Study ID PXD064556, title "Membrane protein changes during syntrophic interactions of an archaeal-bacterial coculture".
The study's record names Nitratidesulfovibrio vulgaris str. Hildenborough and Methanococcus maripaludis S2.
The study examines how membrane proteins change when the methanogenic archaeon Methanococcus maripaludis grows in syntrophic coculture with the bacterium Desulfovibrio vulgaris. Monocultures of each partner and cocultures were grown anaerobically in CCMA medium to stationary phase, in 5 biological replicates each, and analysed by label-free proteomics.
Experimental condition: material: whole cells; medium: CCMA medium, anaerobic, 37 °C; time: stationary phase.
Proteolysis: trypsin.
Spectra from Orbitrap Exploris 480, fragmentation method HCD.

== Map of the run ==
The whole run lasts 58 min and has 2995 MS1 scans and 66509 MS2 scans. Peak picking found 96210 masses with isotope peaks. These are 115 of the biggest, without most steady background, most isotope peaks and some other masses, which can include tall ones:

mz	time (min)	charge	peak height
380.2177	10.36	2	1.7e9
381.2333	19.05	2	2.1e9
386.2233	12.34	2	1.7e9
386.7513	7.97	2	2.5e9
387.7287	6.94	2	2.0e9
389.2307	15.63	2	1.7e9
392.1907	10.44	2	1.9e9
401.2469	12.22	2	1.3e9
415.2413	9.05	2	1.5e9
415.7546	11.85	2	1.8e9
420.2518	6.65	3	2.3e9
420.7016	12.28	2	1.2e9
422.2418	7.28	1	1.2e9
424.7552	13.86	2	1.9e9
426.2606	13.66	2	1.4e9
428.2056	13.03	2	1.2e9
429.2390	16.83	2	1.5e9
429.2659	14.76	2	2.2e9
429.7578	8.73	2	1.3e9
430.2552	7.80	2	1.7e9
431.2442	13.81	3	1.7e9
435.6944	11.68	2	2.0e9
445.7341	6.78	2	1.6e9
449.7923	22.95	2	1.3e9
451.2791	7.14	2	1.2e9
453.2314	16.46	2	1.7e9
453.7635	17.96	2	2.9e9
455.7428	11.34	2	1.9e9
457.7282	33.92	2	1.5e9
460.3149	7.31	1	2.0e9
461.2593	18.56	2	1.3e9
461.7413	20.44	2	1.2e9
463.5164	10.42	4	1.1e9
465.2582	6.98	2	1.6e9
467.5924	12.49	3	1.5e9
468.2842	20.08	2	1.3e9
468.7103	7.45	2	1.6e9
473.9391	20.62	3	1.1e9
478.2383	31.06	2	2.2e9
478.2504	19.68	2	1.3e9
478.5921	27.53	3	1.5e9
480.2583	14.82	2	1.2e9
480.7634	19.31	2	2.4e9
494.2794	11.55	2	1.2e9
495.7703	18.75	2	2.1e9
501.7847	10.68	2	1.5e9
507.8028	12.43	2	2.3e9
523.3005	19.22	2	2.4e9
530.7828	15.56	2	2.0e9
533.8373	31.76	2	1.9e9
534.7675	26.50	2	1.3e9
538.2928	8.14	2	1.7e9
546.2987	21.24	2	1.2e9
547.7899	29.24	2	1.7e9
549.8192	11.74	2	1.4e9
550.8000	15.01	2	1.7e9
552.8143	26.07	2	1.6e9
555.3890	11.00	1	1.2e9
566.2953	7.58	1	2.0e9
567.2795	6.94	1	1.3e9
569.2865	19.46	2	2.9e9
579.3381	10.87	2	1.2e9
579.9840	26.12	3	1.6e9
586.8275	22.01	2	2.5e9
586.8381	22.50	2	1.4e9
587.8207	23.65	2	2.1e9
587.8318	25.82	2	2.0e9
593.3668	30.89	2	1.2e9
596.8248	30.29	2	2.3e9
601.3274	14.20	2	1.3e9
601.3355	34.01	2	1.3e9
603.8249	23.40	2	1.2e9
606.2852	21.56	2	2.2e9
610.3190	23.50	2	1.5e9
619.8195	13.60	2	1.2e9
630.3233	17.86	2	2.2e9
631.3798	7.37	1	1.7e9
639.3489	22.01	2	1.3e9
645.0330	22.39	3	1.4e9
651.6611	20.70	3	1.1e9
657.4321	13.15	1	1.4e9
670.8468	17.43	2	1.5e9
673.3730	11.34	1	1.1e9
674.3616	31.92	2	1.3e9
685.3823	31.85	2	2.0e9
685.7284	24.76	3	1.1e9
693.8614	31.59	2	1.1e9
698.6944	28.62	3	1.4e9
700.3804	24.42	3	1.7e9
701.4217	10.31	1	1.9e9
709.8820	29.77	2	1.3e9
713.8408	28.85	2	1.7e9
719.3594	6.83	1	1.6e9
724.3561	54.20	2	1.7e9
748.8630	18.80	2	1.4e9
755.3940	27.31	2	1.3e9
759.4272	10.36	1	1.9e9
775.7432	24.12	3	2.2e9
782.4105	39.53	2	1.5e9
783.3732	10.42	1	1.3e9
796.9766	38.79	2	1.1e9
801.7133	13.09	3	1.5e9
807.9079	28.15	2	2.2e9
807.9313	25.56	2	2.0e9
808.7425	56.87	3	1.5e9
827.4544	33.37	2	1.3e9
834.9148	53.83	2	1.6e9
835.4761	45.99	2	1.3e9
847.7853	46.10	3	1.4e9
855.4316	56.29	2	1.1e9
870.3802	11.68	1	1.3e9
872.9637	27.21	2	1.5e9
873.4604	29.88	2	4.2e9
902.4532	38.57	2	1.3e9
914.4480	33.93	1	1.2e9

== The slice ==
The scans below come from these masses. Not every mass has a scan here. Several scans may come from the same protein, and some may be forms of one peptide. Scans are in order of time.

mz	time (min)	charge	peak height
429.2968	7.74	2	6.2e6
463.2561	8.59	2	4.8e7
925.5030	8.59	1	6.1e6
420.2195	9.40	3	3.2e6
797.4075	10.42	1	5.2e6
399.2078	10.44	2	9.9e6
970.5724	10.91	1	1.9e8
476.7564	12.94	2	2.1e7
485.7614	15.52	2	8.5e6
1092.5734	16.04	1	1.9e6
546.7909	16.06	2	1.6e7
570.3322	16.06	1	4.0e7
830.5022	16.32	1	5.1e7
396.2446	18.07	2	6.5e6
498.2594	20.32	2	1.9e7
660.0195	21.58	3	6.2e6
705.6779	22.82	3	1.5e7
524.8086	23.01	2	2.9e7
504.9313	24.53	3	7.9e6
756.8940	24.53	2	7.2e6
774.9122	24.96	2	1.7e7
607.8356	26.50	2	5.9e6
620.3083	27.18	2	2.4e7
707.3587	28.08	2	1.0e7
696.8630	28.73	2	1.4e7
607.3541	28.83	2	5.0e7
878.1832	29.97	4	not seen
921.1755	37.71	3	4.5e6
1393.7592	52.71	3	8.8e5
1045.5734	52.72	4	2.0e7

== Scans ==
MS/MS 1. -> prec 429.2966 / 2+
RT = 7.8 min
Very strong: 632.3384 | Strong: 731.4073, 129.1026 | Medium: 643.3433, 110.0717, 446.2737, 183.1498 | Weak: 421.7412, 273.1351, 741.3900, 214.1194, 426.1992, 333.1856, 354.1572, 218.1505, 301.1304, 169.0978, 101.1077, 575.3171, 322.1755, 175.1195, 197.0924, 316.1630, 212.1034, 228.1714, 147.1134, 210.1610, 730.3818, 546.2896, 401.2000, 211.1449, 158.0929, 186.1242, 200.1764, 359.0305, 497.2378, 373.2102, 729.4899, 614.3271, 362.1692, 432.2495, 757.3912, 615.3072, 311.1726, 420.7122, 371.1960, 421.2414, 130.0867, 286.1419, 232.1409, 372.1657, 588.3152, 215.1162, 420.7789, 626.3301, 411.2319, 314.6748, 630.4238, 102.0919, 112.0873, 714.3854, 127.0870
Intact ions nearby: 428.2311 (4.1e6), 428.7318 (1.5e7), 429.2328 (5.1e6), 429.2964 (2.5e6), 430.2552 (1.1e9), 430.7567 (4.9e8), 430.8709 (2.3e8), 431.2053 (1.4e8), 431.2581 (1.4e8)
Matched peaks: 147.1134 y1, 630.4238 y5, 729.4899 y6, 228.1714 b2, 129.1026 y1-H2O, 130.0867 y1-NH3, 210.1610 b2-H2O, 211.1449 b2-NH3, 101.1077 a1, 200.1764 a2, 420.7789 p-NH3 2+
Peptide call: KVEILKK
Estimated confidence: 30%
Protein: Ribose-5-phosphate isomerase A (rpiA, Q6LY04, Methanococcus maripaludis), if the peptide is right
Likely co-fragmented peptide: KVGEITGR/2 at m/z 430.25, with 175.1195 y1, 232.1409 y2, 333.1856 y3, 446.2737 y4, 575.3171 y5, 632.3384 y6, 731.4073 y7

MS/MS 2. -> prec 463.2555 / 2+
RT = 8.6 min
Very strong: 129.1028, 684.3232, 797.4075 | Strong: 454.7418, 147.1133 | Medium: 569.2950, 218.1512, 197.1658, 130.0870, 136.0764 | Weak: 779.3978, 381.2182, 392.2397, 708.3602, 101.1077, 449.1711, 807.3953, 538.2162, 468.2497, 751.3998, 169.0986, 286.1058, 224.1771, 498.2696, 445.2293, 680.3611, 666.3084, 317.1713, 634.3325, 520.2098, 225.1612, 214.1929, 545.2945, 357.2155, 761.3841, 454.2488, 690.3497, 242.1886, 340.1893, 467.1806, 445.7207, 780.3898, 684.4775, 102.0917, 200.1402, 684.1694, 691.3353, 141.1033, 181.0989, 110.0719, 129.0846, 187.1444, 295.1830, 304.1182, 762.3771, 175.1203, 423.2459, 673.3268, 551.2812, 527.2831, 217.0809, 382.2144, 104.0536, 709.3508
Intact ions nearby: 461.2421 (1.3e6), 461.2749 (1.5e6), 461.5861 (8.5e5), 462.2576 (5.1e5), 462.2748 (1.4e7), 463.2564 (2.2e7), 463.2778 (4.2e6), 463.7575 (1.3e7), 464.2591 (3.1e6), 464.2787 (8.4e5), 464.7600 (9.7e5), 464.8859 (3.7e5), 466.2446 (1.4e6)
Matched peaks: 147.1133 y1, 218.1512 y2, 381.2182 y3, 468.2497 y4, 569.2950 y5, 684.3232 y6, 797.4075 y7, 242.1886 b2, 357.2155 b3, 545.2945 b5, 708.3602 b6, 779.3978 b7, 129.1028 y1-H2O, 130.0870 y1-NH3, 200.1402 y2-H2O, 551.2812 y5-H2O, 666.3084 y6-H2O, 780.3898 y7-NH3, 224.1771 b2-H2O, 225.1612 b2-NH3, 340.1893 b3-NH3, 527.2831 b5-H2O, 690.3497 b6-H2O, 691.3353 b6-NH3, 761.3841 b7-H2O, 762.3771 b7-NH3, 101.1077 a1, 214.1929 a2, 680.3611 a6, 751.3998 a7, 454.2488 p-H2O 2+, 454.7418 p-NH3 2+, 217.0809 internal DT, 286.1058 internal DTS-H2O, 304.1182 internal DTS, 467.1806 internal DTSY, 136.0764 immonium Y
Peptide call: KIDTSYAK
Estimated confidence: 99%
Protein: Ornithine cyclodeaminase (MMP1218, Q6LXX7, Methanococcus maripaludis)

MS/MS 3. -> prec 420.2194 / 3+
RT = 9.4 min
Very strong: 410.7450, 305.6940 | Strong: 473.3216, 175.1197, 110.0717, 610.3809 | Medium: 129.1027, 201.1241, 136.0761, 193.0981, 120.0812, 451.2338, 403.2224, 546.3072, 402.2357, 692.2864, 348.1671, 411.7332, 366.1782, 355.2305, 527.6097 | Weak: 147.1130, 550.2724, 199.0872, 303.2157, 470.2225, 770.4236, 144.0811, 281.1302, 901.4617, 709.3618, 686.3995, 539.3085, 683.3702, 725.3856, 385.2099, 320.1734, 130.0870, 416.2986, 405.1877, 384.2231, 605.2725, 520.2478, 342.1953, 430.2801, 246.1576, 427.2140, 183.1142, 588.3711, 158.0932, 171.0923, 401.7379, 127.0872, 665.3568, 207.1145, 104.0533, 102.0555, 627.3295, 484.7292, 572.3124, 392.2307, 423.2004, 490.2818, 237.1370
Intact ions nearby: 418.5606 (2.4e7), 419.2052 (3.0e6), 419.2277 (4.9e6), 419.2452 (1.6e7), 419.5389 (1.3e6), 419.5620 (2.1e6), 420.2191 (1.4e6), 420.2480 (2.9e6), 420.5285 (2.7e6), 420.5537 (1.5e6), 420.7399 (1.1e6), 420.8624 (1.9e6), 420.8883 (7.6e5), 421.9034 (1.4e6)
Matched peaks: no assignments
Peptide call: none found

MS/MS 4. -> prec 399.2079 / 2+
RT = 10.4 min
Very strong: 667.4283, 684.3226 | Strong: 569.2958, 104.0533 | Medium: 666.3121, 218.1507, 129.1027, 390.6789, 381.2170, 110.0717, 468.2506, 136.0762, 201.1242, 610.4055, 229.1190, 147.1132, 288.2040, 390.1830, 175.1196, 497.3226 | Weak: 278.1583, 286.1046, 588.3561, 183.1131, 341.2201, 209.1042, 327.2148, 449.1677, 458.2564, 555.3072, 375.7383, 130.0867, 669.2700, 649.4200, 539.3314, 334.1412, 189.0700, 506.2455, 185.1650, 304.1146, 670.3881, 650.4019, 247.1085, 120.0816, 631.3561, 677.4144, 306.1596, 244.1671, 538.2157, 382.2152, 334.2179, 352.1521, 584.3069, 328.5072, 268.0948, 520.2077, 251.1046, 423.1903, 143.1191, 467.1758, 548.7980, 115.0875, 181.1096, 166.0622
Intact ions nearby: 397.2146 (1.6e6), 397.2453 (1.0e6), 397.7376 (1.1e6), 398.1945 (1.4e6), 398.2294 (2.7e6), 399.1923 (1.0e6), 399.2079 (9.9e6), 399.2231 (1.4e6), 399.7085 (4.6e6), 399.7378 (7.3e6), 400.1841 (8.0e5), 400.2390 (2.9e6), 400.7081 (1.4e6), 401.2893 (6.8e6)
Compared with scan 2, the neutral mass is about 128.10 Da lighter. Recurring here: scan 2's y1, y2, y3, y4, y5 and y6. Moved by the same mass: scan 2's b3 to 229.1190 (b2 here).
Matched peaks: 147.1132 y1, 218.1507 y2, 381.2170 y3, 468.2506 y4, 569.2958 y5, 684.3226 y6, 229.1190 b2, 129.1027 y1-H2O, 130.0867 y1-NH3, 666.3121 y6-H2O, 201.1242 a2, 286.1046 internal DTS-H2O, 304.1146 internal DTS, 334.1412 internal TSY-H2O, 352.1521 internal TSY, 423.1903 internal TSYA, 467.1758 internal DTSY, 136.0762 immonium Y
Peptide call: IDTSYAK
Estimated confidence: 99%
Protein: Ornithine cyclodeaminase (MMP1218, Q6LXX7, Methanococcus maripaludis)
Likely co-fragmented peptide: MGIRPPK/2 at m/z 399.74, with 189.0700 b2, 244.1671 y2, 341.2201 y3, 458.2564 b4, 497.3226 y4, 555.3072 b5, 610.4055 y5, 667.4283 y6

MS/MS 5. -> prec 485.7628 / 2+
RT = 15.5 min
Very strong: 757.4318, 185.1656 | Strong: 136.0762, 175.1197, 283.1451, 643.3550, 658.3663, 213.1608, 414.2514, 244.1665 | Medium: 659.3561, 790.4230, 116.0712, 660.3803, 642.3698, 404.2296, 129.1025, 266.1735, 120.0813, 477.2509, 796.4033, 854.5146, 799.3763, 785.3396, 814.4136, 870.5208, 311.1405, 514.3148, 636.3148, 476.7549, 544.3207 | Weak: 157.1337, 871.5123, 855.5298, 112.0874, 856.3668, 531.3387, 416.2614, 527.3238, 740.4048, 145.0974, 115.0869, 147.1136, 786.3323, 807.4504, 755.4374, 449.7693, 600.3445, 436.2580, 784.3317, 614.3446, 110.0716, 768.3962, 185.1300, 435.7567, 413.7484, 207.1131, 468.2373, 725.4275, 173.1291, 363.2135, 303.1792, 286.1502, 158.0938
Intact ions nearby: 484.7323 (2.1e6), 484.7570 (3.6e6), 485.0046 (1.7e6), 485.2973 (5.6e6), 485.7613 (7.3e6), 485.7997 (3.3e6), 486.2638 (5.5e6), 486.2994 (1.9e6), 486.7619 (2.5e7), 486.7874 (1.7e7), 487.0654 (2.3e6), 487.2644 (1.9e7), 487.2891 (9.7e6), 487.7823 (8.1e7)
Matched peaks: 175.1197 y1, 531.3387 y4, 266.1735 y4 2+, 660.3803 y5, 807.4504 y6, 404.2296 y6 2+, 311.1405 b2, 796.4033 b6, 158.0938 y1-NH3, 514.3148 y4-NH3, 642.3698 y5-H2O, 643.3550 y5-NH3, 790.4230 y6-NH3, 283.1451 a2, 476.7549 p-H2O 2+, 477.2509 p-NH3 2+, 112.0874 immonium R-NH3, 120.0813 immonium F, 136.0762 immonium Y
Peptide call: YFESLRR
Estimated confidence: 99%
Protein: Histidinol-phosphatase (DVU_2490, Q728W2, Nitratidesulfovibrio vulgaris)
Likely co-fragmented peptide: VIVNQLQR/2 at m/z 485.30, with 213.1608 b2, 303.1792 y2, 416.2614 y3, 544.3207 y4, 658.3663 y5, 757.4318 y6, 870.5208 y7

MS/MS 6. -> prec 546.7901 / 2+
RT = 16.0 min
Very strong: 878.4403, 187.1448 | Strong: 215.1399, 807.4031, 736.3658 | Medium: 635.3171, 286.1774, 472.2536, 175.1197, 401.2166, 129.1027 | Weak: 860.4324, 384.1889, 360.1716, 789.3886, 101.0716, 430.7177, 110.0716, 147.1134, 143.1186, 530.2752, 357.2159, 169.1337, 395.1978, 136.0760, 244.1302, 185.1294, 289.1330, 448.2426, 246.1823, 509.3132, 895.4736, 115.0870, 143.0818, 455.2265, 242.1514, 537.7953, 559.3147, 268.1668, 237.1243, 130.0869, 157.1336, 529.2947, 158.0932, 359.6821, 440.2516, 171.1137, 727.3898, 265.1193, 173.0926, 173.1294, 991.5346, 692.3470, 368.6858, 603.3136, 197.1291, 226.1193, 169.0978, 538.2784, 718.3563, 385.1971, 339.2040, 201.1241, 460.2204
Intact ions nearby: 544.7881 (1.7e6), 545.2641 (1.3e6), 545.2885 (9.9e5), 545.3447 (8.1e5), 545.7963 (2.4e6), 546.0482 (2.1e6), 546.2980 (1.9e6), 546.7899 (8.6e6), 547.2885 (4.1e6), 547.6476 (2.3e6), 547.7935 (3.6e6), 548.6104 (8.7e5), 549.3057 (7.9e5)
Matched peaks: 175.1197 y1, 401.2166 y3, 472.2536 y4, 635.3171 y5, 736.3658 y6, 368.6858 y6 2+, 807.4031 y7, 878.4403 y8, 215.1399 b2, 286.1774 b3, 357.2159 b4, 158.0932 y1-NH3, 384.1889 y3-NH3, 455.2265 y4-NH3, 718.3563 y6-H2O, 359.6821 y6-H2O 2+, 360.1716 y6-NH3 2+, 789.3886 y7-H2O, 395.1978 y7-H2O 2+, 860.4324 y8-H2O, 430.7177 y8-H2O 2+, 197.1291 b2-H2O, 268.1668 b3-H2O, 339.2040 b4-H2O, 440.2516 b5-H2O, 603.3136 b6-H2O, 187.1448 a2, 538.2784 p-NH3 2+, 115.0870 internal AA-CO, 143.0818 internal AA, 157.1336 internal LA-CO, 169.0978 internal AP, 173.0926 internal AT, 185.1294 internal LA, 226.1193 internal AAT-H2O, 237.1243 internal TY-CO, 244.1302 internal AAT, 265.1193 internal TY, 136.0760 immonium Y
Peptide call: TLAATYAPER
Estimated confidence: 99%
Protein: Histidinol-phosphatase (DVU_2490, Q728W2, Nitratidesulfovibrio vulgaris)

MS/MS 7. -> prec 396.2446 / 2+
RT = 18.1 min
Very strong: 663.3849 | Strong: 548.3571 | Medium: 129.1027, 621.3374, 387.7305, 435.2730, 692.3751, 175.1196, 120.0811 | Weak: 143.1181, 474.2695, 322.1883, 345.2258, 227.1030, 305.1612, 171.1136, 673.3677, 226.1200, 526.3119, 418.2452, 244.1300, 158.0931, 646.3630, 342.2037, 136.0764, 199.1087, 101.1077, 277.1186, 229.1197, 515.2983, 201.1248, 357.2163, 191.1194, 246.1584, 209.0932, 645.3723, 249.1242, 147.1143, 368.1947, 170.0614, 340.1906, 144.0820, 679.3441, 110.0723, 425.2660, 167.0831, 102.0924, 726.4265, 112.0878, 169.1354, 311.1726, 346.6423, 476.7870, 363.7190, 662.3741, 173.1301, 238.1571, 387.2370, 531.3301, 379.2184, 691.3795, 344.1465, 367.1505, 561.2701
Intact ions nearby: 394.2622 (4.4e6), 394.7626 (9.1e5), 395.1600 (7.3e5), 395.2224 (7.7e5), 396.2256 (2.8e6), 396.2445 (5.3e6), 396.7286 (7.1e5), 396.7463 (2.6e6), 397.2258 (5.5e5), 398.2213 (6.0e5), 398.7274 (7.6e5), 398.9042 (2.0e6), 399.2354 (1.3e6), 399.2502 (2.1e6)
Matched peaks: no assignments
Peptide call: no confident match

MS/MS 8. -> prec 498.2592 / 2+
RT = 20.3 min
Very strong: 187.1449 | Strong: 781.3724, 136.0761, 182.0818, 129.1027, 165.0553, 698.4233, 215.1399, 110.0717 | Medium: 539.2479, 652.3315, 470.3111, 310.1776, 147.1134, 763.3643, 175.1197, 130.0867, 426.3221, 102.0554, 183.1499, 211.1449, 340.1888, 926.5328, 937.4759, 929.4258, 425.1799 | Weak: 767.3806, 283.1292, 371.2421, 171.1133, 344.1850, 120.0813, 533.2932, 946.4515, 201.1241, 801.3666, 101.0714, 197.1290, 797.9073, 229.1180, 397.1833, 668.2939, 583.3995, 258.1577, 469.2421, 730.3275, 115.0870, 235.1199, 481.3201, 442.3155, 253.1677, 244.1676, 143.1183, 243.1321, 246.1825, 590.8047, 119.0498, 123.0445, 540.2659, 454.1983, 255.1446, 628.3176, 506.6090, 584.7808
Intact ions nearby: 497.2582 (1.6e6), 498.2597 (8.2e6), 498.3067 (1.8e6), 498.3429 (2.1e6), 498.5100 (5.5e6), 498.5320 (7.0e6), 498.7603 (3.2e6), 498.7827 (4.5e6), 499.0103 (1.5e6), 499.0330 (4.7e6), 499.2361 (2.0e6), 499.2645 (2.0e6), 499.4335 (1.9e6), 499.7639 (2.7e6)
Matched peaks: 147.1134 y1, 310.1776 y2, 539.2479 y5, 652.3315 y6, 781.3724 y7, 215.1399 b2, 344.1850 b3, 129.1027 y1-H2O, 130.0867 y1-NH3, 763.3643 y7-H2O, 197.1290 b2-H2O, 187.1449 a2, 143.1183 internal LG-CO, 171.1133 internal LG, 102.0554 immonium E, 136.0761 immonium Y
Peptide call: TLELGGDYK
Estimated confidence: 99%
Protein: Ornithine cyclodeaminase (MMP1218, Q6LXX7, Methanococcus maripaludis)
Likely co-fragmented peptide: TRIVLDLDKGPDGHEVVK/4 at m/z 498.53, with 246.1825 y2, 258.1577 b2, 371.2421 b3, 470.3111 b4, 698.4233 b6, 926.5328 b8, 937.4759 y9

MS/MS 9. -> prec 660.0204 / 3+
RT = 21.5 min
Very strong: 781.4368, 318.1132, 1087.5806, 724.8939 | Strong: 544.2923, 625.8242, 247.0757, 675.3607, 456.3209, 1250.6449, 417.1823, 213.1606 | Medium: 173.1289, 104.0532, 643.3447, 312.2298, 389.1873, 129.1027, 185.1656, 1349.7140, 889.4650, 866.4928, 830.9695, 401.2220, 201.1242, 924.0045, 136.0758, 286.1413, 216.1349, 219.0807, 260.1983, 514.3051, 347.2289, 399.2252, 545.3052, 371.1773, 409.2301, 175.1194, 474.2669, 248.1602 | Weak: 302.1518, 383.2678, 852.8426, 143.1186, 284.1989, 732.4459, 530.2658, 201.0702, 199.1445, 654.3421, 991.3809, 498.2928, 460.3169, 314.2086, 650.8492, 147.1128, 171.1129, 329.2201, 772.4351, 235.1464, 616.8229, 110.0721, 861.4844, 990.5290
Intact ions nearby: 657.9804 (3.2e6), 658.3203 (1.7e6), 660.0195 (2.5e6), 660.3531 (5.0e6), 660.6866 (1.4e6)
Matched peaks: 147.1128 y1, 248.1602 y2, 732.4459 y6, 861.4844 y7, 990.5290 y8, 1087.5806 y9, 544.2923 y9 2+, 1250.6449 y10, 625.8242 y10 2+, 1349.7140 y11, 675.3607 y11 2+, 724.8939 y12 2+, 781.4368 y13 2+, 830.9695 y14 2+, 866.4928 y15 2+, 924.0045 y16 2+, 247.0757 b2, 318.1132 b3, 417.1823 b4, 530.2658 b5, 129.1027 y1-H2O, 616.8229 y10-H2O 2+, 772.4351 y13-H2O 2+, 219.0807 a2, 389.1873 a4, 654.3421 p-NH3 3+, 143.1186 internal AV-CO, 171.1129 internal AV, 185.1656 internal VI-CO, 199.1445 internal VV, 213.1606 internal VI, 284.1989 internal AVI, 286.1413 internal DAV, 312.2298 internal VIV, 383.2678 internal AVIV, 399.2252 internal DAVI, 104.0532 immonium M, 136.0758 immonium Y
Peptide call: MDAVIVVYPEEKRAETK
Estimated confidence: 99%
Protein: Ornithine cyclodeaminase (MMP1218, Q6LXX7, Methanococcus maripaludis)

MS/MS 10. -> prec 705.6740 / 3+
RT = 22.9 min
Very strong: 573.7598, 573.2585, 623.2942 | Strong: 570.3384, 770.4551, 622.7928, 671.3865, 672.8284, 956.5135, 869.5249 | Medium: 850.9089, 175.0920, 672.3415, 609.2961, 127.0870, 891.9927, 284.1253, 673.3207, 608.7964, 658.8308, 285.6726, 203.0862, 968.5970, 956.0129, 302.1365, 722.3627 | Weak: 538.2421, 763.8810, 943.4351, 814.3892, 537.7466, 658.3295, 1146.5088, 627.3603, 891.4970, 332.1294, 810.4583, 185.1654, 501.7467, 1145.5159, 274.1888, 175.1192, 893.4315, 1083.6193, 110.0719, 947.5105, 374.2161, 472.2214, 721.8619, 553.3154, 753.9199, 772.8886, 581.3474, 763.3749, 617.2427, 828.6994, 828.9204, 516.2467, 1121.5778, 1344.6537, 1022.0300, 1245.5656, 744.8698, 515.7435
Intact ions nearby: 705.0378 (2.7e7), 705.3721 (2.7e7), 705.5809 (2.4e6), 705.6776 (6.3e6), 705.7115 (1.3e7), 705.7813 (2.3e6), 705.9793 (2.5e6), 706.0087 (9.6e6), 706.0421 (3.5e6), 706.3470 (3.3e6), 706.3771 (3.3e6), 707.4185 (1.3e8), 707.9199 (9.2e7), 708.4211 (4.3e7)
Matched peaks: 581.3474 y5, 1121.5778 y10, 744.8698 y13 2+, 850.9089 y15 2+, 302.1365 b3, 284.1253 b3-H2O, 609.2961 b6-H2O, 110.0719 immonium H
Peptide call: DSVLPDGFYSTTNHPTHVK
Estimated confidence: 90%
Protein: Ornithine cyclodeaminase (MMP1218, Q6LXX7, Methanococcus maripaludis)
Likely co-fragmented peptide: AMEYLREHDVVVTPVAQR/3 at m/z 705.04, with 175.1192 y1, 203.0862 b2, 332.1294 b3, 374.2161 y3, 570.3384 y5, 671.3865 y6, 770.4551 y7, 869.5249 y8, 968.5970 y9, 1083.6193 y10, 1145.5159 b9

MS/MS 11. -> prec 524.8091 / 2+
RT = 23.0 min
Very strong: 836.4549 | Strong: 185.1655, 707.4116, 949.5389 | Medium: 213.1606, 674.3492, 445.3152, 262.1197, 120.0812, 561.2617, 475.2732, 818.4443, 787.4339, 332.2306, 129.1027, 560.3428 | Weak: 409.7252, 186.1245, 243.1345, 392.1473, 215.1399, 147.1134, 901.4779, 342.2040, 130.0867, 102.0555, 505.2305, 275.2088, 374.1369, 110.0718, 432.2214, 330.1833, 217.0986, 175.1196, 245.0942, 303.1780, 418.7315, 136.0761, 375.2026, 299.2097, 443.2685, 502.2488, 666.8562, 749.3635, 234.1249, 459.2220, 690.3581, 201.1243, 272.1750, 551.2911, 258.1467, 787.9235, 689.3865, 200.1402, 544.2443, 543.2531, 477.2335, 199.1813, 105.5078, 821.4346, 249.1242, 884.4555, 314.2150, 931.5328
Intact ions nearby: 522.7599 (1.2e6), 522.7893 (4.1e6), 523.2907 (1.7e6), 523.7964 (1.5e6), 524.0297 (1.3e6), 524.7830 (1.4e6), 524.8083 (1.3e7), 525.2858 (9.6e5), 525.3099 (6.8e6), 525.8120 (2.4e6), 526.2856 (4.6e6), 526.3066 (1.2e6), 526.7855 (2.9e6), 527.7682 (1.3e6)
Matched peaks: 147.1134 y1, 275.2088 y2, 332.2306 y3, 445.3152 y4, 560.3428 y5, 707.4116 y6, 836.4549 y7, 418.7315 y7 2+, 949.5389 y8, 475.2732 y8 2+, 213.1606 b2, 342.2040 b3, 129.1027 y1-H2O, 130.0867 y1-NH3, 818.4443 y7-H2O, 409.7252 y7-H2O 2+, 931.5328 y8-H2O, 185.1655 a2, 186.1245 internal GK, 215.1399 internal LE-CO, 243.1345 internal LE, 299.2097 internal IGK, 374.1369 internal EFD-H2O, 392.1473 internal EFD, 505.2305 internal LEFD, 102.0555 immonium E, 120.0812 immonium F
Peptide call: VLEFDIGKK
Estimated confidence: 99%
Protein: Ornithine cyclodeaminase (MMP1218, Q6LXX7, Methanococcus maripaludis)
Likely co-fragmented peptide: FNIIEEQR/2 at m/z 524.78, with 175.1196 y1, 262.1197 b2, 303.1780 y2, 375.2026 b3, 432.2214 y3, 561.2617 y4, 674.3492 y5, 787.4339 y6, 901.4779 y7

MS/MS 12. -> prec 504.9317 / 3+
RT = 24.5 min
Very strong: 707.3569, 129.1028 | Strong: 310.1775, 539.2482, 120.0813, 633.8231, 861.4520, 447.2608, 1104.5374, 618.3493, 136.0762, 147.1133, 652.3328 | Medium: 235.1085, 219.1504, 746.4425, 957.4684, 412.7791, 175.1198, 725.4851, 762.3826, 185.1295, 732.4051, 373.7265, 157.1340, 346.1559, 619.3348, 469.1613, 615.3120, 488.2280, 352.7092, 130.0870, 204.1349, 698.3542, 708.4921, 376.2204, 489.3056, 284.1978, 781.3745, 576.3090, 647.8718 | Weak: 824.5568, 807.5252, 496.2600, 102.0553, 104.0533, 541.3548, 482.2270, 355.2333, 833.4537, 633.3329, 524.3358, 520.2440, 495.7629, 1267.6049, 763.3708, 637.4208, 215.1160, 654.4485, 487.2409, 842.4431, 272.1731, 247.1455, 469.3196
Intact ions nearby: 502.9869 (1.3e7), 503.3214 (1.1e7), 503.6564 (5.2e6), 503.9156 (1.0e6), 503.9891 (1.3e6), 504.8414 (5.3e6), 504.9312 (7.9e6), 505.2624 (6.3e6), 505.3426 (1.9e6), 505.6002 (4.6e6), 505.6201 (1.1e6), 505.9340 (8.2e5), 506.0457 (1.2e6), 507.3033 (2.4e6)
Against scan 8, the neutral mass is about 517.27 Da heavier. Recurring here: that scan's y1, y2, y5, y6 and y7. Shifted by that mass: that scan's b2 to 732.4051 (b6 here), b3 to 861.4520 (b7 here).
Matched peaks: 147.1133 y1, 310.1775 y2, 482.2270 y4, 539.2482 y5, 652.3328 y6, 781.3745 y7, 576.3090 y10 2+, 633.8231 y11 2+, 707.3569 y12 2+, 247.1455 b2, 732.4051 b6, 861.4520 b7, 129.1028 y1-H2O, 130.0870 y1-NH3, 763.3708 y7-H2O, 698.3542 y12-H2O 2+, 219.1504 a2, 833.4537 a7, 102.0553 immonium E, 120.0813 immonium F, 136.0762 immonium Y
Peptide call: VFDRTLELGGDYK
Estimated confidence: 99%
Protein: Ornithine cyclodeaminase (MMP1218, Q6LXX7, Methanococcus maripaludis)
Likely co-fragmented peptide: ALVALLRPR/2 at m/z 504.84, with 175.1198 y1, 185.1295 b2, 272.1731 y2, 284.1978 b3, 355.2333 b4, 654.4485 y5, 725.4851 y6

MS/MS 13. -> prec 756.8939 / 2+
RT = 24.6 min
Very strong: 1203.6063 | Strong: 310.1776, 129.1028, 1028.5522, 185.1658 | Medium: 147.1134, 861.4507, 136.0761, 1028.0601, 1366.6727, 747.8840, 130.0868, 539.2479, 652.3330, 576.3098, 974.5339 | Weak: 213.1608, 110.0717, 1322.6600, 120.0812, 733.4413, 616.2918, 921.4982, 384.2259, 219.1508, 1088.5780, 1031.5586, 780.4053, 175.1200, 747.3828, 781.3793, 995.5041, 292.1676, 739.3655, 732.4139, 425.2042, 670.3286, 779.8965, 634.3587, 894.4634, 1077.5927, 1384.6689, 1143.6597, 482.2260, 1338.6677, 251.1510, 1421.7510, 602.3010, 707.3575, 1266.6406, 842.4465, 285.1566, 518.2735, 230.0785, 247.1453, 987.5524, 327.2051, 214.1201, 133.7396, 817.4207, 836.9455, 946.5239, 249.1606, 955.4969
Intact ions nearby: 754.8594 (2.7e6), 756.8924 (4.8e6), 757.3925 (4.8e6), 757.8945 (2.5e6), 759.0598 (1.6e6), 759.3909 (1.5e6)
The same neutral mass as scan 12, at another charge and at about the same time. Shared peaks include that scan's y1, y2, y4, y5, y6, y7, y10 2+ and y12 2+.
Matched peaks: 147.1134 y1, 310.1776 y2, 425.2042 y3, 482.2260 y4, 539.2479 y5, 652.3330 y6, 781.3793 y7, 894.4634 y8, 995.5041 y9, 576.3098 y10 2+, 1266.6406 y11, 707.3575 y12 2+, 247.1453 b2, 518.2735 b4, 732.4139 b6, 861.4507 b7, 974.5339 b8, 1031.5586 b9, 1088.5780 b10, 1203.6063 b11, 602.3010 b11 2+, 1366.6727 b12, 129.1028 y1-H2O, 130.0868 y1-NH3, 292.1676 y2-H2O, 219.1508 a2, 1338.6677 a12, 747.8840 p-H2O 2+, 230.0785 internal GGD, 120.0812 immonium F, 136.0761 immonium Y
Peptide call: VFDRTLELGGDYK
Estimated confidence: 99%
Protein: Ornithine cyclodeaminase (MMP1218, Q6LXX7, Methanococcus maripaludis)

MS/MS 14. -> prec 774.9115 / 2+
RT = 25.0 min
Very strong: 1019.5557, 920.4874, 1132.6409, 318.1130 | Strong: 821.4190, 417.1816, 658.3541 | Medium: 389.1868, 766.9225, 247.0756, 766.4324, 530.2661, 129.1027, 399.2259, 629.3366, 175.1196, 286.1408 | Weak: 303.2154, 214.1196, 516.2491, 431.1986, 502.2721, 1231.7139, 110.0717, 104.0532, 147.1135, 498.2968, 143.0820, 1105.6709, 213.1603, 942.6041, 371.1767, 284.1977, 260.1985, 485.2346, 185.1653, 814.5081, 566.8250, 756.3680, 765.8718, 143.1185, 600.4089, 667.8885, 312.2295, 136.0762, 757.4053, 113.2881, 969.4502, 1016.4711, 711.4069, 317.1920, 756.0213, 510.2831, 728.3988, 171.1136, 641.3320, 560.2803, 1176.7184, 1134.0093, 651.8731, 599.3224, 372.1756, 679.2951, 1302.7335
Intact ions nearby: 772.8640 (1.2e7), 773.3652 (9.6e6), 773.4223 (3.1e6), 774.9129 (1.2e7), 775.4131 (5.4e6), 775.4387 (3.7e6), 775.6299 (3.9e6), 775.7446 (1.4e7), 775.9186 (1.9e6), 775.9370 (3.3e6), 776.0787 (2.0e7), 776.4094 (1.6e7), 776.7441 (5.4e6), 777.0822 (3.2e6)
Against scan 9, the neutral mass is about 429.23 Da lighter. The peaks in common include that scan's b2, b3, b4 and b5. Moved by the same mass, divided by the ion's charge: scan 9's y6 to 303.2154 (y2 here), y9 to 658.3541 (y5 here), y10 to 821.4190 (y6 here), y11 to 920.4874 (y7 here), y12 2+ to 510.2831 (y8 2+ here).
Matched peaks: 175.1196 y1, 303.2154 y2, 658.3541 y5, 821.4190 y6, 920.4874 y7, 1019.5557 y8, 510.2831 y8 2+, 1132.6409 y9, 566.8250 y9 2+, 1231.7139 y10, 651.8731 y11 2+, 247.0756 b2, 318.1130 b3, 417.1816 b4, 530.2661 b5, 629.3366 b6, 728.3988 b7, 641.3320 y5-NH3, 389.1868 a4, 502.2721 a5, 143.1185 internal AV-CO, 171.1136 internal AV, 185.1653 internal VI-CO, 213.1603 internal VI, 284.1977 internal AVI, 286.1408 internal DAV, 312.2295 internal VIV, 399.2259 internal DAVI, 104.0532 immonium M, 136.0762 immonium Y
Peptide call: MDAVIVVYPEEKR
Estimated confidence: 99%
Protein: Ornithine cyclodeaminase (MMP1218, Q6LXX7, Methanococcus maripaludis)
Likely co-fragmented peptide: QSGTAYKVDVQLLK/2 at m/z 775.44, with 147.1135 y1, 260.1985 y2, 600.4089 y5, 814.5081 y7, 942.6041 y8, 1105.6709 y9

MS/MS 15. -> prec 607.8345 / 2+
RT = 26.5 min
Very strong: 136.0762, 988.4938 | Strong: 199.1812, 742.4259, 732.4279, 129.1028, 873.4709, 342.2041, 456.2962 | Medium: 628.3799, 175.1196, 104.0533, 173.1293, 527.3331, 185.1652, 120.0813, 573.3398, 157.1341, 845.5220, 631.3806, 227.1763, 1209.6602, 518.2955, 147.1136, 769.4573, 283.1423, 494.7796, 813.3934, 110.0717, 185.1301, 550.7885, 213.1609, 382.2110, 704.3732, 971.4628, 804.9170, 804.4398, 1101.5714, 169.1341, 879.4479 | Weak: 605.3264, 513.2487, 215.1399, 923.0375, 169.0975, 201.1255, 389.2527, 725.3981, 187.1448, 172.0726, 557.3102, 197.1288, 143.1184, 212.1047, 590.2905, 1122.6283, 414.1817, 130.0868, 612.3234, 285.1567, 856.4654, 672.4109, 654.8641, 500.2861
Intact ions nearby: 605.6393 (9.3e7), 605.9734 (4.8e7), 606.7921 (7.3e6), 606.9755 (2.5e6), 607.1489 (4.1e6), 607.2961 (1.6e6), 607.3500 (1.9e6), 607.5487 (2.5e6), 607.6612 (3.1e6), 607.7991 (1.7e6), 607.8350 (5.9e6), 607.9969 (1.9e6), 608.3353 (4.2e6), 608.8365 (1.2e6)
Matched peaks: 175.1196 y1, 456.2962 y4, 527.3331 y5, 628.3799 y6, 742.4259 y7, 873.4709 y8, 988.4938 y9, 1101.5714 y10, 227.1763 b2, 342.2041 b3, 725.3981 y7-NH3, 971.4628 y9-NH3, 199.1812 a2, 104.0533 immonium M
Peptide call: LLDMNTAPAIR
Estimated confidence: 99%
Protein: Ribose-5-phosphate isomerase A (rpiA, Q6LY04, Methanococcus maripaludis)

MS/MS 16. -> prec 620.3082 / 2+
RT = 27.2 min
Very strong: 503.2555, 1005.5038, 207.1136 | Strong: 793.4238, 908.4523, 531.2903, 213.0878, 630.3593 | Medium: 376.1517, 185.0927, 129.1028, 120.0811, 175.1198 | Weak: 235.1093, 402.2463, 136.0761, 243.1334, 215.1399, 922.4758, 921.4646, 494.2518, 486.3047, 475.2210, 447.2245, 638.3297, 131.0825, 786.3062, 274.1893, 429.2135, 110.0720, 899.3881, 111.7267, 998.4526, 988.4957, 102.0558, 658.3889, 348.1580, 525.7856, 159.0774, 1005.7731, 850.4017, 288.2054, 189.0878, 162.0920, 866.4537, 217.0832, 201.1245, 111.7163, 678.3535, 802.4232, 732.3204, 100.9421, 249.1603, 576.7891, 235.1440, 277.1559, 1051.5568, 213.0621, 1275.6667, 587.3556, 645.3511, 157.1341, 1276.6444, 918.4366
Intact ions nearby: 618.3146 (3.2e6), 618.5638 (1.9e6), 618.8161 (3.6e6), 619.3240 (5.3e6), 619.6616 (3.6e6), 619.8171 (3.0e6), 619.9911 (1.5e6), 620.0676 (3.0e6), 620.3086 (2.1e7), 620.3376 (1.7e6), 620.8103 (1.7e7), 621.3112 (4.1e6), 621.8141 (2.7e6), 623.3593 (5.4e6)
Matched peaks: 175.1198 y1, 274.1893 y2, 402.2463 y3, 531.2903 y4, 630.3593 y5, 793.4238 y6, 908.4523 y7, 1005.5038 y8, 503.2555 y8 2+, 576.7891 y9 2+, 235.1093 b2, 494.2518 y8-H2O 2+, 207.1136 a2, 185.0927 internal PD-CO, 213.0878 internal PD, 376.1517 internal PDY, 475.2210 internal PDYV, 732.3204 internal PDYVEQ, 102.0558 immonium E, 120.0811 immonium F, 136.0761 immonium Y
Peptide call: SFPDYVEQVR
Estimated confidence: 99%
Protein: Histidinol-phosphatase (DVU_2490, Q728W2, Nitratidesulfovibrio vulgaris)

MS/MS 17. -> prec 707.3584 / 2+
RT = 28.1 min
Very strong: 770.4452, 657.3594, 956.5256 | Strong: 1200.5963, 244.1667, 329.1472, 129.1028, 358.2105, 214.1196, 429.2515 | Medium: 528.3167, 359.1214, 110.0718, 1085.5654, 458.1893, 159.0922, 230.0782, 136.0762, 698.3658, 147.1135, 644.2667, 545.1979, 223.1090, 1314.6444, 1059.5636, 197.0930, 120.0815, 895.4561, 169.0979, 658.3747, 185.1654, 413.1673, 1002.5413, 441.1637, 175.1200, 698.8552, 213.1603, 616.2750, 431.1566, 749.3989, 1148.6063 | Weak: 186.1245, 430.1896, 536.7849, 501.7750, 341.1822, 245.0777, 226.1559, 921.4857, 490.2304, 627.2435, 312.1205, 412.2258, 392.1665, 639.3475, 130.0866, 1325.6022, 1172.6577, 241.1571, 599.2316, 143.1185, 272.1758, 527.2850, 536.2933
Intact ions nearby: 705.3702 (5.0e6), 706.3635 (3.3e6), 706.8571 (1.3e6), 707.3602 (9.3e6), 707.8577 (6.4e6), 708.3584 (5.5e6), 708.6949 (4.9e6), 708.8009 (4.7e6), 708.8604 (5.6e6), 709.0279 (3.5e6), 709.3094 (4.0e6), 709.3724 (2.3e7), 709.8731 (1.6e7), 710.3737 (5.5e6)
Matched peaks: 147.1135 y1, 244.1667 y2, 358.2105 y3, 429.2515 y4, 528.3167 y5, 657.3594 y6, 770.4452 y7, 956.5256 y8, 1085.5654 y9, 1200.5963 y10, 1314.6444 y11, 214.1196 b2, 329.1472 b3, 458.1893 b4, 644.2667 b5, 129.1028 y1-H2O, 130.0866 y1-NH3, 226.1559 y2-H2O, 341.1822 y3-NH3, 412.2258 y4-NH3, 639.3475 y6-H2O, 197.0930 b2-NH3, 312.1205 b3-NH3, 441.1637 b4-NH3, 627.2435 b5-NH3, 186.1245 a2, 616.2750 a5, 230.0782 internal ND, 245.0777 internal DE, 359.1214 internal NDE, 431.1566 internal DEW, 545.1979 internal NDEW, 159.0922 immonium W
Peptide call: VNDEWIEVANPK
Estimated confidence: 99%
Protein: Ornithine cyclodeaminase (MMP1218, Q6LXX7, Methanococcus maripaludis)

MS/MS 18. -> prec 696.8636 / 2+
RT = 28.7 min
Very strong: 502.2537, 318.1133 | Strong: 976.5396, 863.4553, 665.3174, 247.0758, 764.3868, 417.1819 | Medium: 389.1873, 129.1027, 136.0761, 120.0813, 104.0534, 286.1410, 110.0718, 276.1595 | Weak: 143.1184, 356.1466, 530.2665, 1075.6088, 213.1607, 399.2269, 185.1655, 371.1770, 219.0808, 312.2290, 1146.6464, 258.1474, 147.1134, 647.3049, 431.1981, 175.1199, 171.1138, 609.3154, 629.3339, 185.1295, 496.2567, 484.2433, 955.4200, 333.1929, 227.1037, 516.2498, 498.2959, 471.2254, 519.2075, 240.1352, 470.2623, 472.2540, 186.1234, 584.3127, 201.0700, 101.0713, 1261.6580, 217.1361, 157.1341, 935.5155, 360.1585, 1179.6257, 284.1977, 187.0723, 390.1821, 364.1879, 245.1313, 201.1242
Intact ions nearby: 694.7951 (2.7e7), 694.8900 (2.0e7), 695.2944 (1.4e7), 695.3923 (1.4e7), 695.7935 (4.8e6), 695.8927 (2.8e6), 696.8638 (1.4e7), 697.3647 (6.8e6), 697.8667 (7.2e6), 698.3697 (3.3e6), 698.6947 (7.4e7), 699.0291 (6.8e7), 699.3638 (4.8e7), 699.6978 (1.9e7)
Relative to scan 14, this peptide measures about 156.10 Da lighter. Recurring here: scan 14's b2, b3, b4, b5 and b6. Moved by the same mass: that scan's y5 to 502.2537 (y4 here), y6 to 665.3174 (y5 here), y7 to 764.3868 (y6 here), y8 to 863.4553 (y7 here), y9 to 976.5396 (y8 here).
Matched peaks: 147.1134 y1, 276.1595 y2, 502.2537 y4, 665.3174 y5, 764.3868 y6, 863.4553 y7, 976.5396 y8, 1075.6088 y9, 1146.6464 y10, 247.0758 b2, 318.1133 b3, 417.1819 b4, 530.2665 b5, 629.3339 b6, 129.1027 y1-H2O, 258.1474 y2-H2O, 484.2433 y4-H2O, 647.3049 y5-H2O, 219.0808 a2, 389.1873 a4, 143.1184 internal AV-CO, 171.1138 internal AV, 185.1655 internal VI-CO, 187.0723 internal DA, 213.1607 internal VI, 227.1037 internal PE, 284.1977 internal AVI, 286.1410 internal DAV, 312.2290 internal VIV, 356.1466 internal PEE, 399.2269 internal DAVI, 519.2075 internal YPEE, 104.0534 immonium M, 136.0761 immonium Y
Peptide call: MDAVIVVYPEEK
Estimated confidence: 99%
Protein: Ornithine cyclodeaminase (MMP1218, Q6LXX7, Methanococcus maripaludis)

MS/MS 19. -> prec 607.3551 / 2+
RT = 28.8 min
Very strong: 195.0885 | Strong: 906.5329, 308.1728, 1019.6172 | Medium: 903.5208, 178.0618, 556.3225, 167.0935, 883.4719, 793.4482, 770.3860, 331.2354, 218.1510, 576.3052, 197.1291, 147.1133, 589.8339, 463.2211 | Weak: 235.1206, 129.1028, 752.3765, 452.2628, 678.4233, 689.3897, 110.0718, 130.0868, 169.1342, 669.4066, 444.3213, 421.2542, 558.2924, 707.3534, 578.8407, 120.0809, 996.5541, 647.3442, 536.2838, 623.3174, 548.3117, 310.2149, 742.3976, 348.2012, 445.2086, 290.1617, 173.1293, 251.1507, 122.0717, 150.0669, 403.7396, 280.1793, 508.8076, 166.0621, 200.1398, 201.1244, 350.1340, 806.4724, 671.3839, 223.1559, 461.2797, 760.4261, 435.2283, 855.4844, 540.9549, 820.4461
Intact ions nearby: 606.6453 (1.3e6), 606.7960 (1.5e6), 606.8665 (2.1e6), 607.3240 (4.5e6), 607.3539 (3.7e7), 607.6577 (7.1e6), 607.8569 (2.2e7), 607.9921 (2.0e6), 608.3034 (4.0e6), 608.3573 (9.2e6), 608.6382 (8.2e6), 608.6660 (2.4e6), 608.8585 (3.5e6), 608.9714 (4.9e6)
Matched peaks: 147.1133 y1, 218.1510 y2, 331.2354 y3, 444.3213 y4, 678.4233 y6, 793.4482 y7, 906.5329 y8, 1019.6172 y9, 578.8407 y10 2+, 195.0885 b2, 308.1728 b3, 421.2542 b4, 536.2838 b5, 623.3174 b6, 770.3860 b7, 883.4719 b8, 996.5541 b9, 129.1028 y1-H2O, 130.0868 y1-NH3, 200.1398 y2-H2O, 201.1244 y2-NH3, 290.1617 b3-H2O, 752.3765 b7-H2O, 167.0935 a2, 280.1793 a3, 223.1559 internal HI-CO, 251.1507 internal HI, 350.1340 internal DSF, 461.2797 internal SFIL, 463.2211 internal IDSF, 110.0718 immonium H, 120.0809 immonium F
Peptide call: GHIIDSFILAK
Estimated confidence: 99%
Protein: Ornithine cyclodeaminase (MMP1218, Q6LXX7, Methanococcus maripaludis)

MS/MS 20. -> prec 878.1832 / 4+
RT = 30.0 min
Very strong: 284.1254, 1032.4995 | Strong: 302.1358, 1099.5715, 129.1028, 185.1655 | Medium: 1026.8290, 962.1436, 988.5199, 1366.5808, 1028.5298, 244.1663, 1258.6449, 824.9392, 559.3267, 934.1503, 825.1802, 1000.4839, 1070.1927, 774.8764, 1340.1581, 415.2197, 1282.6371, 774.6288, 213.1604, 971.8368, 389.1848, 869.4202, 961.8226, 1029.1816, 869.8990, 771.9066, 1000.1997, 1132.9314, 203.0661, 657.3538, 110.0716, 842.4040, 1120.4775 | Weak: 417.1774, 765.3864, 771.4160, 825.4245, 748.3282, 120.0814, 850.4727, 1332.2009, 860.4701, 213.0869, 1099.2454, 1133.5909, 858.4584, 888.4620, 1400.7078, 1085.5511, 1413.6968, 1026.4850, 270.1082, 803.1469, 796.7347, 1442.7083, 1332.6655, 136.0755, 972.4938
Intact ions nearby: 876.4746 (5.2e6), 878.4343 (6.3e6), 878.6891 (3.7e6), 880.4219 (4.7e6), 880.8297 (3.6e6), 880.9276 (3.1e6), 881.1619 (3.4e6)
Relative to scan 17, the neutral mass is about 2096.00 Da heavier. Shared peaks include that scan's y2, y6 and y9.
Matched peaks: 244.1663 y2, 657.3538 y6, 1085.5511 y9, 1413.6968 y12, 771.4160 y13 2+, 988.5199 y17 2+, 1258.6449 y22 2+, 1340.1581 y23 2+, 961.8226 y25 3+, 1032.4995 y27 3+, 1070.1927 y28 3+, 203.0661 b2, 302.1358 b3, 415.2197 b4, 129.1028 y1-H2O, 284.1254 b3-H2O, 185.1655 internal VL-CO, 213.0869 internal PD, 213.1604 internal VL, 270.1082 internal PDG, 417.1774 internal PDGF, 110.0716 immonium H, 120.0814 immonium F, 136.0755 immonium Y
Peptide call: DSVLPDGFYSTTNHPTHVKVNDEWIEVANPK
Estimated confidence: 90%
Protein: Ornithine cyclodeaminase (MMP1218, Q6LXX7, Methanococcus maripaludis)

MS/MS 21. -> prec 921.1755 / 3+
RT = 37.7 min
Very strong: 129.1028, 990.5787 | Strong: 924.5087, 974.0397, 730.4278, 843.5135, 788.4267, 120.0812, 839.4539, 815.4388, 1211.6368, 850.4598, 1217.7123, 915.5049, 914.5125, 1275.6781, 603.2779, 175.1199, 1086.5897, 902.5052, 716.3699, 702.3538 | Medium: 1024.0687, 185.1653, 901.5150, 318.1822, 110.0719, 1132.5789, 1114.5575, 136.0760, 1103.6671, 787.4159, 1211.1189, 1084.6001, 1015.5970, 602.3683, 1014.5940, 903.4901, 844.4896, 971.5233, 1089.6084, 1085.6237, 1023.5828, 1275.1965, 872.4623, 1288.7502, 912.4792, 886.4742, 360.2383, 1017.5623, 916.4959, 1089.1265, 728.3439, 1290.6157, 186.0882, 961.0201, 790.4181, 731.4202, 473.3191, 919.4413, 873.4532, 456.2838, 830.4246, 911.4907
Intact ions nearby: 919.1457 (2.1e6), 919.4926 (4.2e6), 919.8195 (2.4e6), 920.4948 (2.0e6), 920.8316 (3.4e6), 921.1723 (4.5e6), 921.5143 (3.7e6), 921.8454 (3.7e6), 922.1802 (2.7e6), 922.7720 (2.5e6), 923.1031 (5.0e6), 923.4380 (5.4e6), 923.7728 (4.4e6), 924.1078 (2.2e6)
Matched peaks: 175.1199 y1, 360.2383 y3, 473.3191 y4, 602.3683 y5, 730.4278 y6, 843.5135 y7, 990.5787 y8, 1103.6671 y9, 1217.7123 y10, 1288.7502 y11, 839.4539 y16 2+, 924.5087 y18 2+, 974.0397 y19 2+, 1023.5828 y20 2+, 1211.1189 y23 2+, 1275.1965 y24 2+, 850.4598 y24 3+, 456.2838 b4, 716.3699 b6, 815.4388 b7, 914.5125 b8, 971.5233 b9, 1084.6001 b10, 886.4742 b18 2+, 1211.6368 b12-NH3, 185.1653 a2, 915.5049 p-NH3 3+, 186.0882 internal AN, 120.0812 immonium F
Peptide call: LVKDEMVVGLGSGSTANLFIQELGKR
Estimated confidence: 99%
Protein: Ribose-5-phosphate isomerase A (rpiA, Q6LY04, Methanococcus maripaludis)

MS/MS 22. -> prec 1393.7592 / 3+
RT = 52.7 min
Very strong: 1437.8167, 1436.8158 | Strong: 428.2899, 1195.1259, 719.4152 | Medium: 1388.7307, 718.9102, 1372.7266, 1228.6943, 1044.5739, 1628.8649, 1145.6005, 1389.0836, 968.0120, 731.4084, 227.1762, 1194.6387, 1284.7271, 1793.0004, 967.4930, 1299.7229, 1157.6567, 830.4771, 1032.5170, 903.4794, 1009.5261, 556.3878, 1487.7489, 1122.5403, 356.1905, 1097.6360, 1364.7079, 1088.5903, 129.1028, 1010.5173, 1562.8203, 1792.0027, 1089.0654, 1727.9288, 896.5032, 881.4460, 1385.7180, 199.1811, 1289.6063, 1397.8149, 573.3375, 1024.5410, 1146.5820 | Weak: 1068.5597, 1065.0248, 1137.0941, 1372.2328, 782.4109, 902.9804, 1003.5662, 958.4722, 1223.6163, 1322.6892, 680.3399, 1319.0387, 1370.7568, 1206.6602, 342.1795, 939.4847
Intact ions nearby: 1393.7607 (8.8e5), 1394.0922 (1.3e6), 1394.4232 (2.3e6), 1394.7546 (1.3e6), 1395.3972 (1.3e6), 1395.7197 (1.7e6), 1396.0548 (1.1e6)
Matched peaks: 428.2899 y4, 556.3878 y5, 1097.6360 y10, 1436.8158 y13, 718.9102 y13 2+, 1792.0027 y17, 896.5032 y17 2+, 227.1762 b2, 1206.6602 b11, 1562.8203 b14, 902.9804 b16 2+, 967.4930 b17 2+, 1194.6387 b21 2+, 1372.2328 b25 2+, 129.1028 y1-H2O, 939.4847 b9-NH3, 199.1811 a2, 342.1795 internal QNV, 719.4152 y13 2+ 13C, 903.4794 b16 2+ 13C, 1372.7266 b25 2+ 13C, 1437.8167 y13 13C, 1793.0004 y17 13C
Peptide call: LLISGDTQQHLDQILEELQNVGANIPEIENANLKPALK
Estimated confidence: 90%
Protein: Ornithine cyclodeaminase (MMP1218, Q6LXX7, Methanococcus maripaludis)

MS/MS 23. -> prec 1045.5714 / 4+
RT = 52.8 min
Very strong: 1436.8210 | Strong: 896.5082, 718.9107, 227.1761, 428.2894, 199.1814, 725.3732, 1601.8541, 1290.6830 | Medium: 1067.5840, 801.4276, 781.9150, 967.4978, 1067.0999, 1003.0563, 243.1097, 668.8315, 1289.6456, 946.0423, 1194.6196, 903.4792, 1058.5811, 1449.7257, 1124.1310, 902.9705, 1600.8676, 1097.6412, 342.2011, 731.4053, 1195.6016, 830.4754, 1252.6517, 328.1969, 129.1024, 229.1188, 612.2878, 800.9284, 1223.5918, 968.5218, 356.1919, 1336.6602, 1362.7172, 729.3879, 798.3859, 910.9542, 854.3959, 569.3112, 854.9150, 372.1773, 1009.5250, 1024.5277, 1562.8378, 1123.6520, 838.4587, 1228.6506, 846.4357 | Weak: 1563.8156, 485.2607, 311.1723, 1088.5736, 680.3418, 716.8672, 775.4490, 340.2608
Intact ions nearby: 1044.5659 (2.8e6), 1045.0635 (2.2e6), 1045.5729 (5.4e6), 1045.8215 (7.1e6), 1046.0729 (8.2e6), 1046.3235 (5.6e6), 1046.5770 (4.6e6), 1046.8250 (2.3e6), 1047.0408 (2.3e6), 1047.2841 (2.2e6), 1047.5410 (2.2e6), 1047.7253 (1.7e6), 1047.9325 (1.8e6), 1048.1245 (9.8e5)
Same neutral mass as scan 22, at another charge and at about the same time. Recurring here: scan 22's b16 2+, b17 2+, b21 2+, y4, y10, y13, y13 2+ and y17 2+.
Matched peaks: 428.2894 y4, 1097.6412 y10, 1436.8210 y13, 718.9107 y13 2+, 775.4490 y14 2+, 896.5082 y17 2+, 946.0423 y18 2+, 1003.0563 y19 2+, 1067.0999 y20 2+, 1252.6517 y23 2+, 227.1761 b2, 340.2608 b3, 1449.7257 b13, 725.3732 b13 2+, 1562.8378 b14, 781.9150 b14 2+, 838.4587 b15 2+, 902.9705 b16 2+, 967.4978 b17 2+, 1194.6196 b21 2+, 129.1024 y1-H2O, 1058.5811 y20-NH3 2+, 716.8672 b13-NH3 2+, 199.1814 a2, 229.1188 internal LD, 243.1097 internal QN, 356.1919 internal LQN, 372.1773 internal LEE, 485.2607 internal ILEE, 903.4792 b16 2+ 13C
Peptide call: LLISGDTQQHLDQILEELQNVGANIPEIENANLKPALK
Estimated confidence: 90%
Protein: Ornithine cyclodeaminase (MMP1218, Q6LXX7, Methanococcus maripaludis)

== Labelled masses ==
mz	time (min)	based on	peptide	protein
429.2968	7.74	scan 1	KVEILKK (only a guess)	rpiA, if the peptide is right
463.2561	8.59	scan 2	KIDTSYAK	MMP1218
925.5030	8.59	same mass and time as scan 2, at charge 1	KIDTSYAK	MMP1218
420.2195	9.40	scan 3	unassigned	-
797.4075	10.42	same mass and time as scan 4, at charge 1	IDTSYAK	MMP1218
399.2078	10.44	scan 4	IDTSYAK	MMP1218
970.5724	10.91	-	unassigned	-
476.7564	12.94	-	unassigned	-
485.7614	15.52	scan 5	YFESLRR	Histidinol-phosphatase (Q728W2)
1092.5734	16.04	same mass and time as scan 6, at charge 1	TLAATYAPER	Histidinol-phosphatase (Q728W2)
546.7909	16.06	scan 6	TLAATYAPER	Histidinol-phosphatase (Q728W2)
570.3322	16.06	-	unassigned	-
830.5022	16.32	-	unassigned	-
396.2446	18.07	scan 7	unassigned	-
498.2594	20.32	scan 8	TLELGGDYK	MMP1218
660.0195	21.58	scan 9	MDAVIVVYPEEKRAETK	MMP1218
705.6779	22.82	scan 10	DSVLPDGFYSTTNHPTHVK	MMP1218
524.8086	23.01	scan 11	VLEFDIGKK	MMP1218
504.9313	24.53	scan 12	VFDRTLELGGDYK	MMP1218
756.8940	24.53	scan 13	VFDRTLELGGDYK	MMP1218
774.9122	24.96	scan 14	MDAVIVVYPEEKR	MMP1218
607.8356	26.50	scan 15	LLDMNTAPAIR	rpiA
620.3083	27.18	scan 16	SFPDYVEQVR	Histidinol-phosphatase (Q728W2)
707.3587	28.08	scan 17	VNDEWIEVANPK	MMP1218
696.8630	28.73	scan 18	MDAVIVVYPEEK	MMP1218
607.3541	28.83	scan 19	GHIIDSFILAK	MMP1218
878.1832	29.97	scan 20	DSVLPDGFYSTTNHPTHVKVNDEWIEVANPK	MMP1218
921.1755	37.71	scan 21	LVKDEMVVGLGSGSTANLFIQELGKR	rpiA
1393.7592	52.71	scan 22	LLISGDTQQHLDQILEELQNVGANIPEIENANLKPALK	MMP1218
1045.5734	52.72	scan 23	LLISGDTQQHLDQILEELQNVGANIPEIENANLKPALK	MMP1218

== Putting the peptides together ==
- Scans 2, 4, 8, 9, 10, 11, 12, 13, 14, 17, 18, 19, 20, 22 and 23: 13 peptides of Ornithine cyclodeaminase (MMP1218, Q6LXX7, Methanococcus maripaludis). These scans cover residues 10-136 of its 415 residues.
- Scans 5, 6 and 16: 3 peptides of Histidinol-phosphatase (DVU_2490, Q728W2, Nitratidesulfovibrio vulgaris). These scans cover residues 59-78 and 142-148 of its 274 residues.
- Scans 15 and 21: 2 peptides of Ribose-5-phosphate isomerase A (rpiA, Q6LY04, Methanococcus maripaludis). These scans cover residues 29-54 and 164-174 of its 239 residues. Scan 1 may belong here too.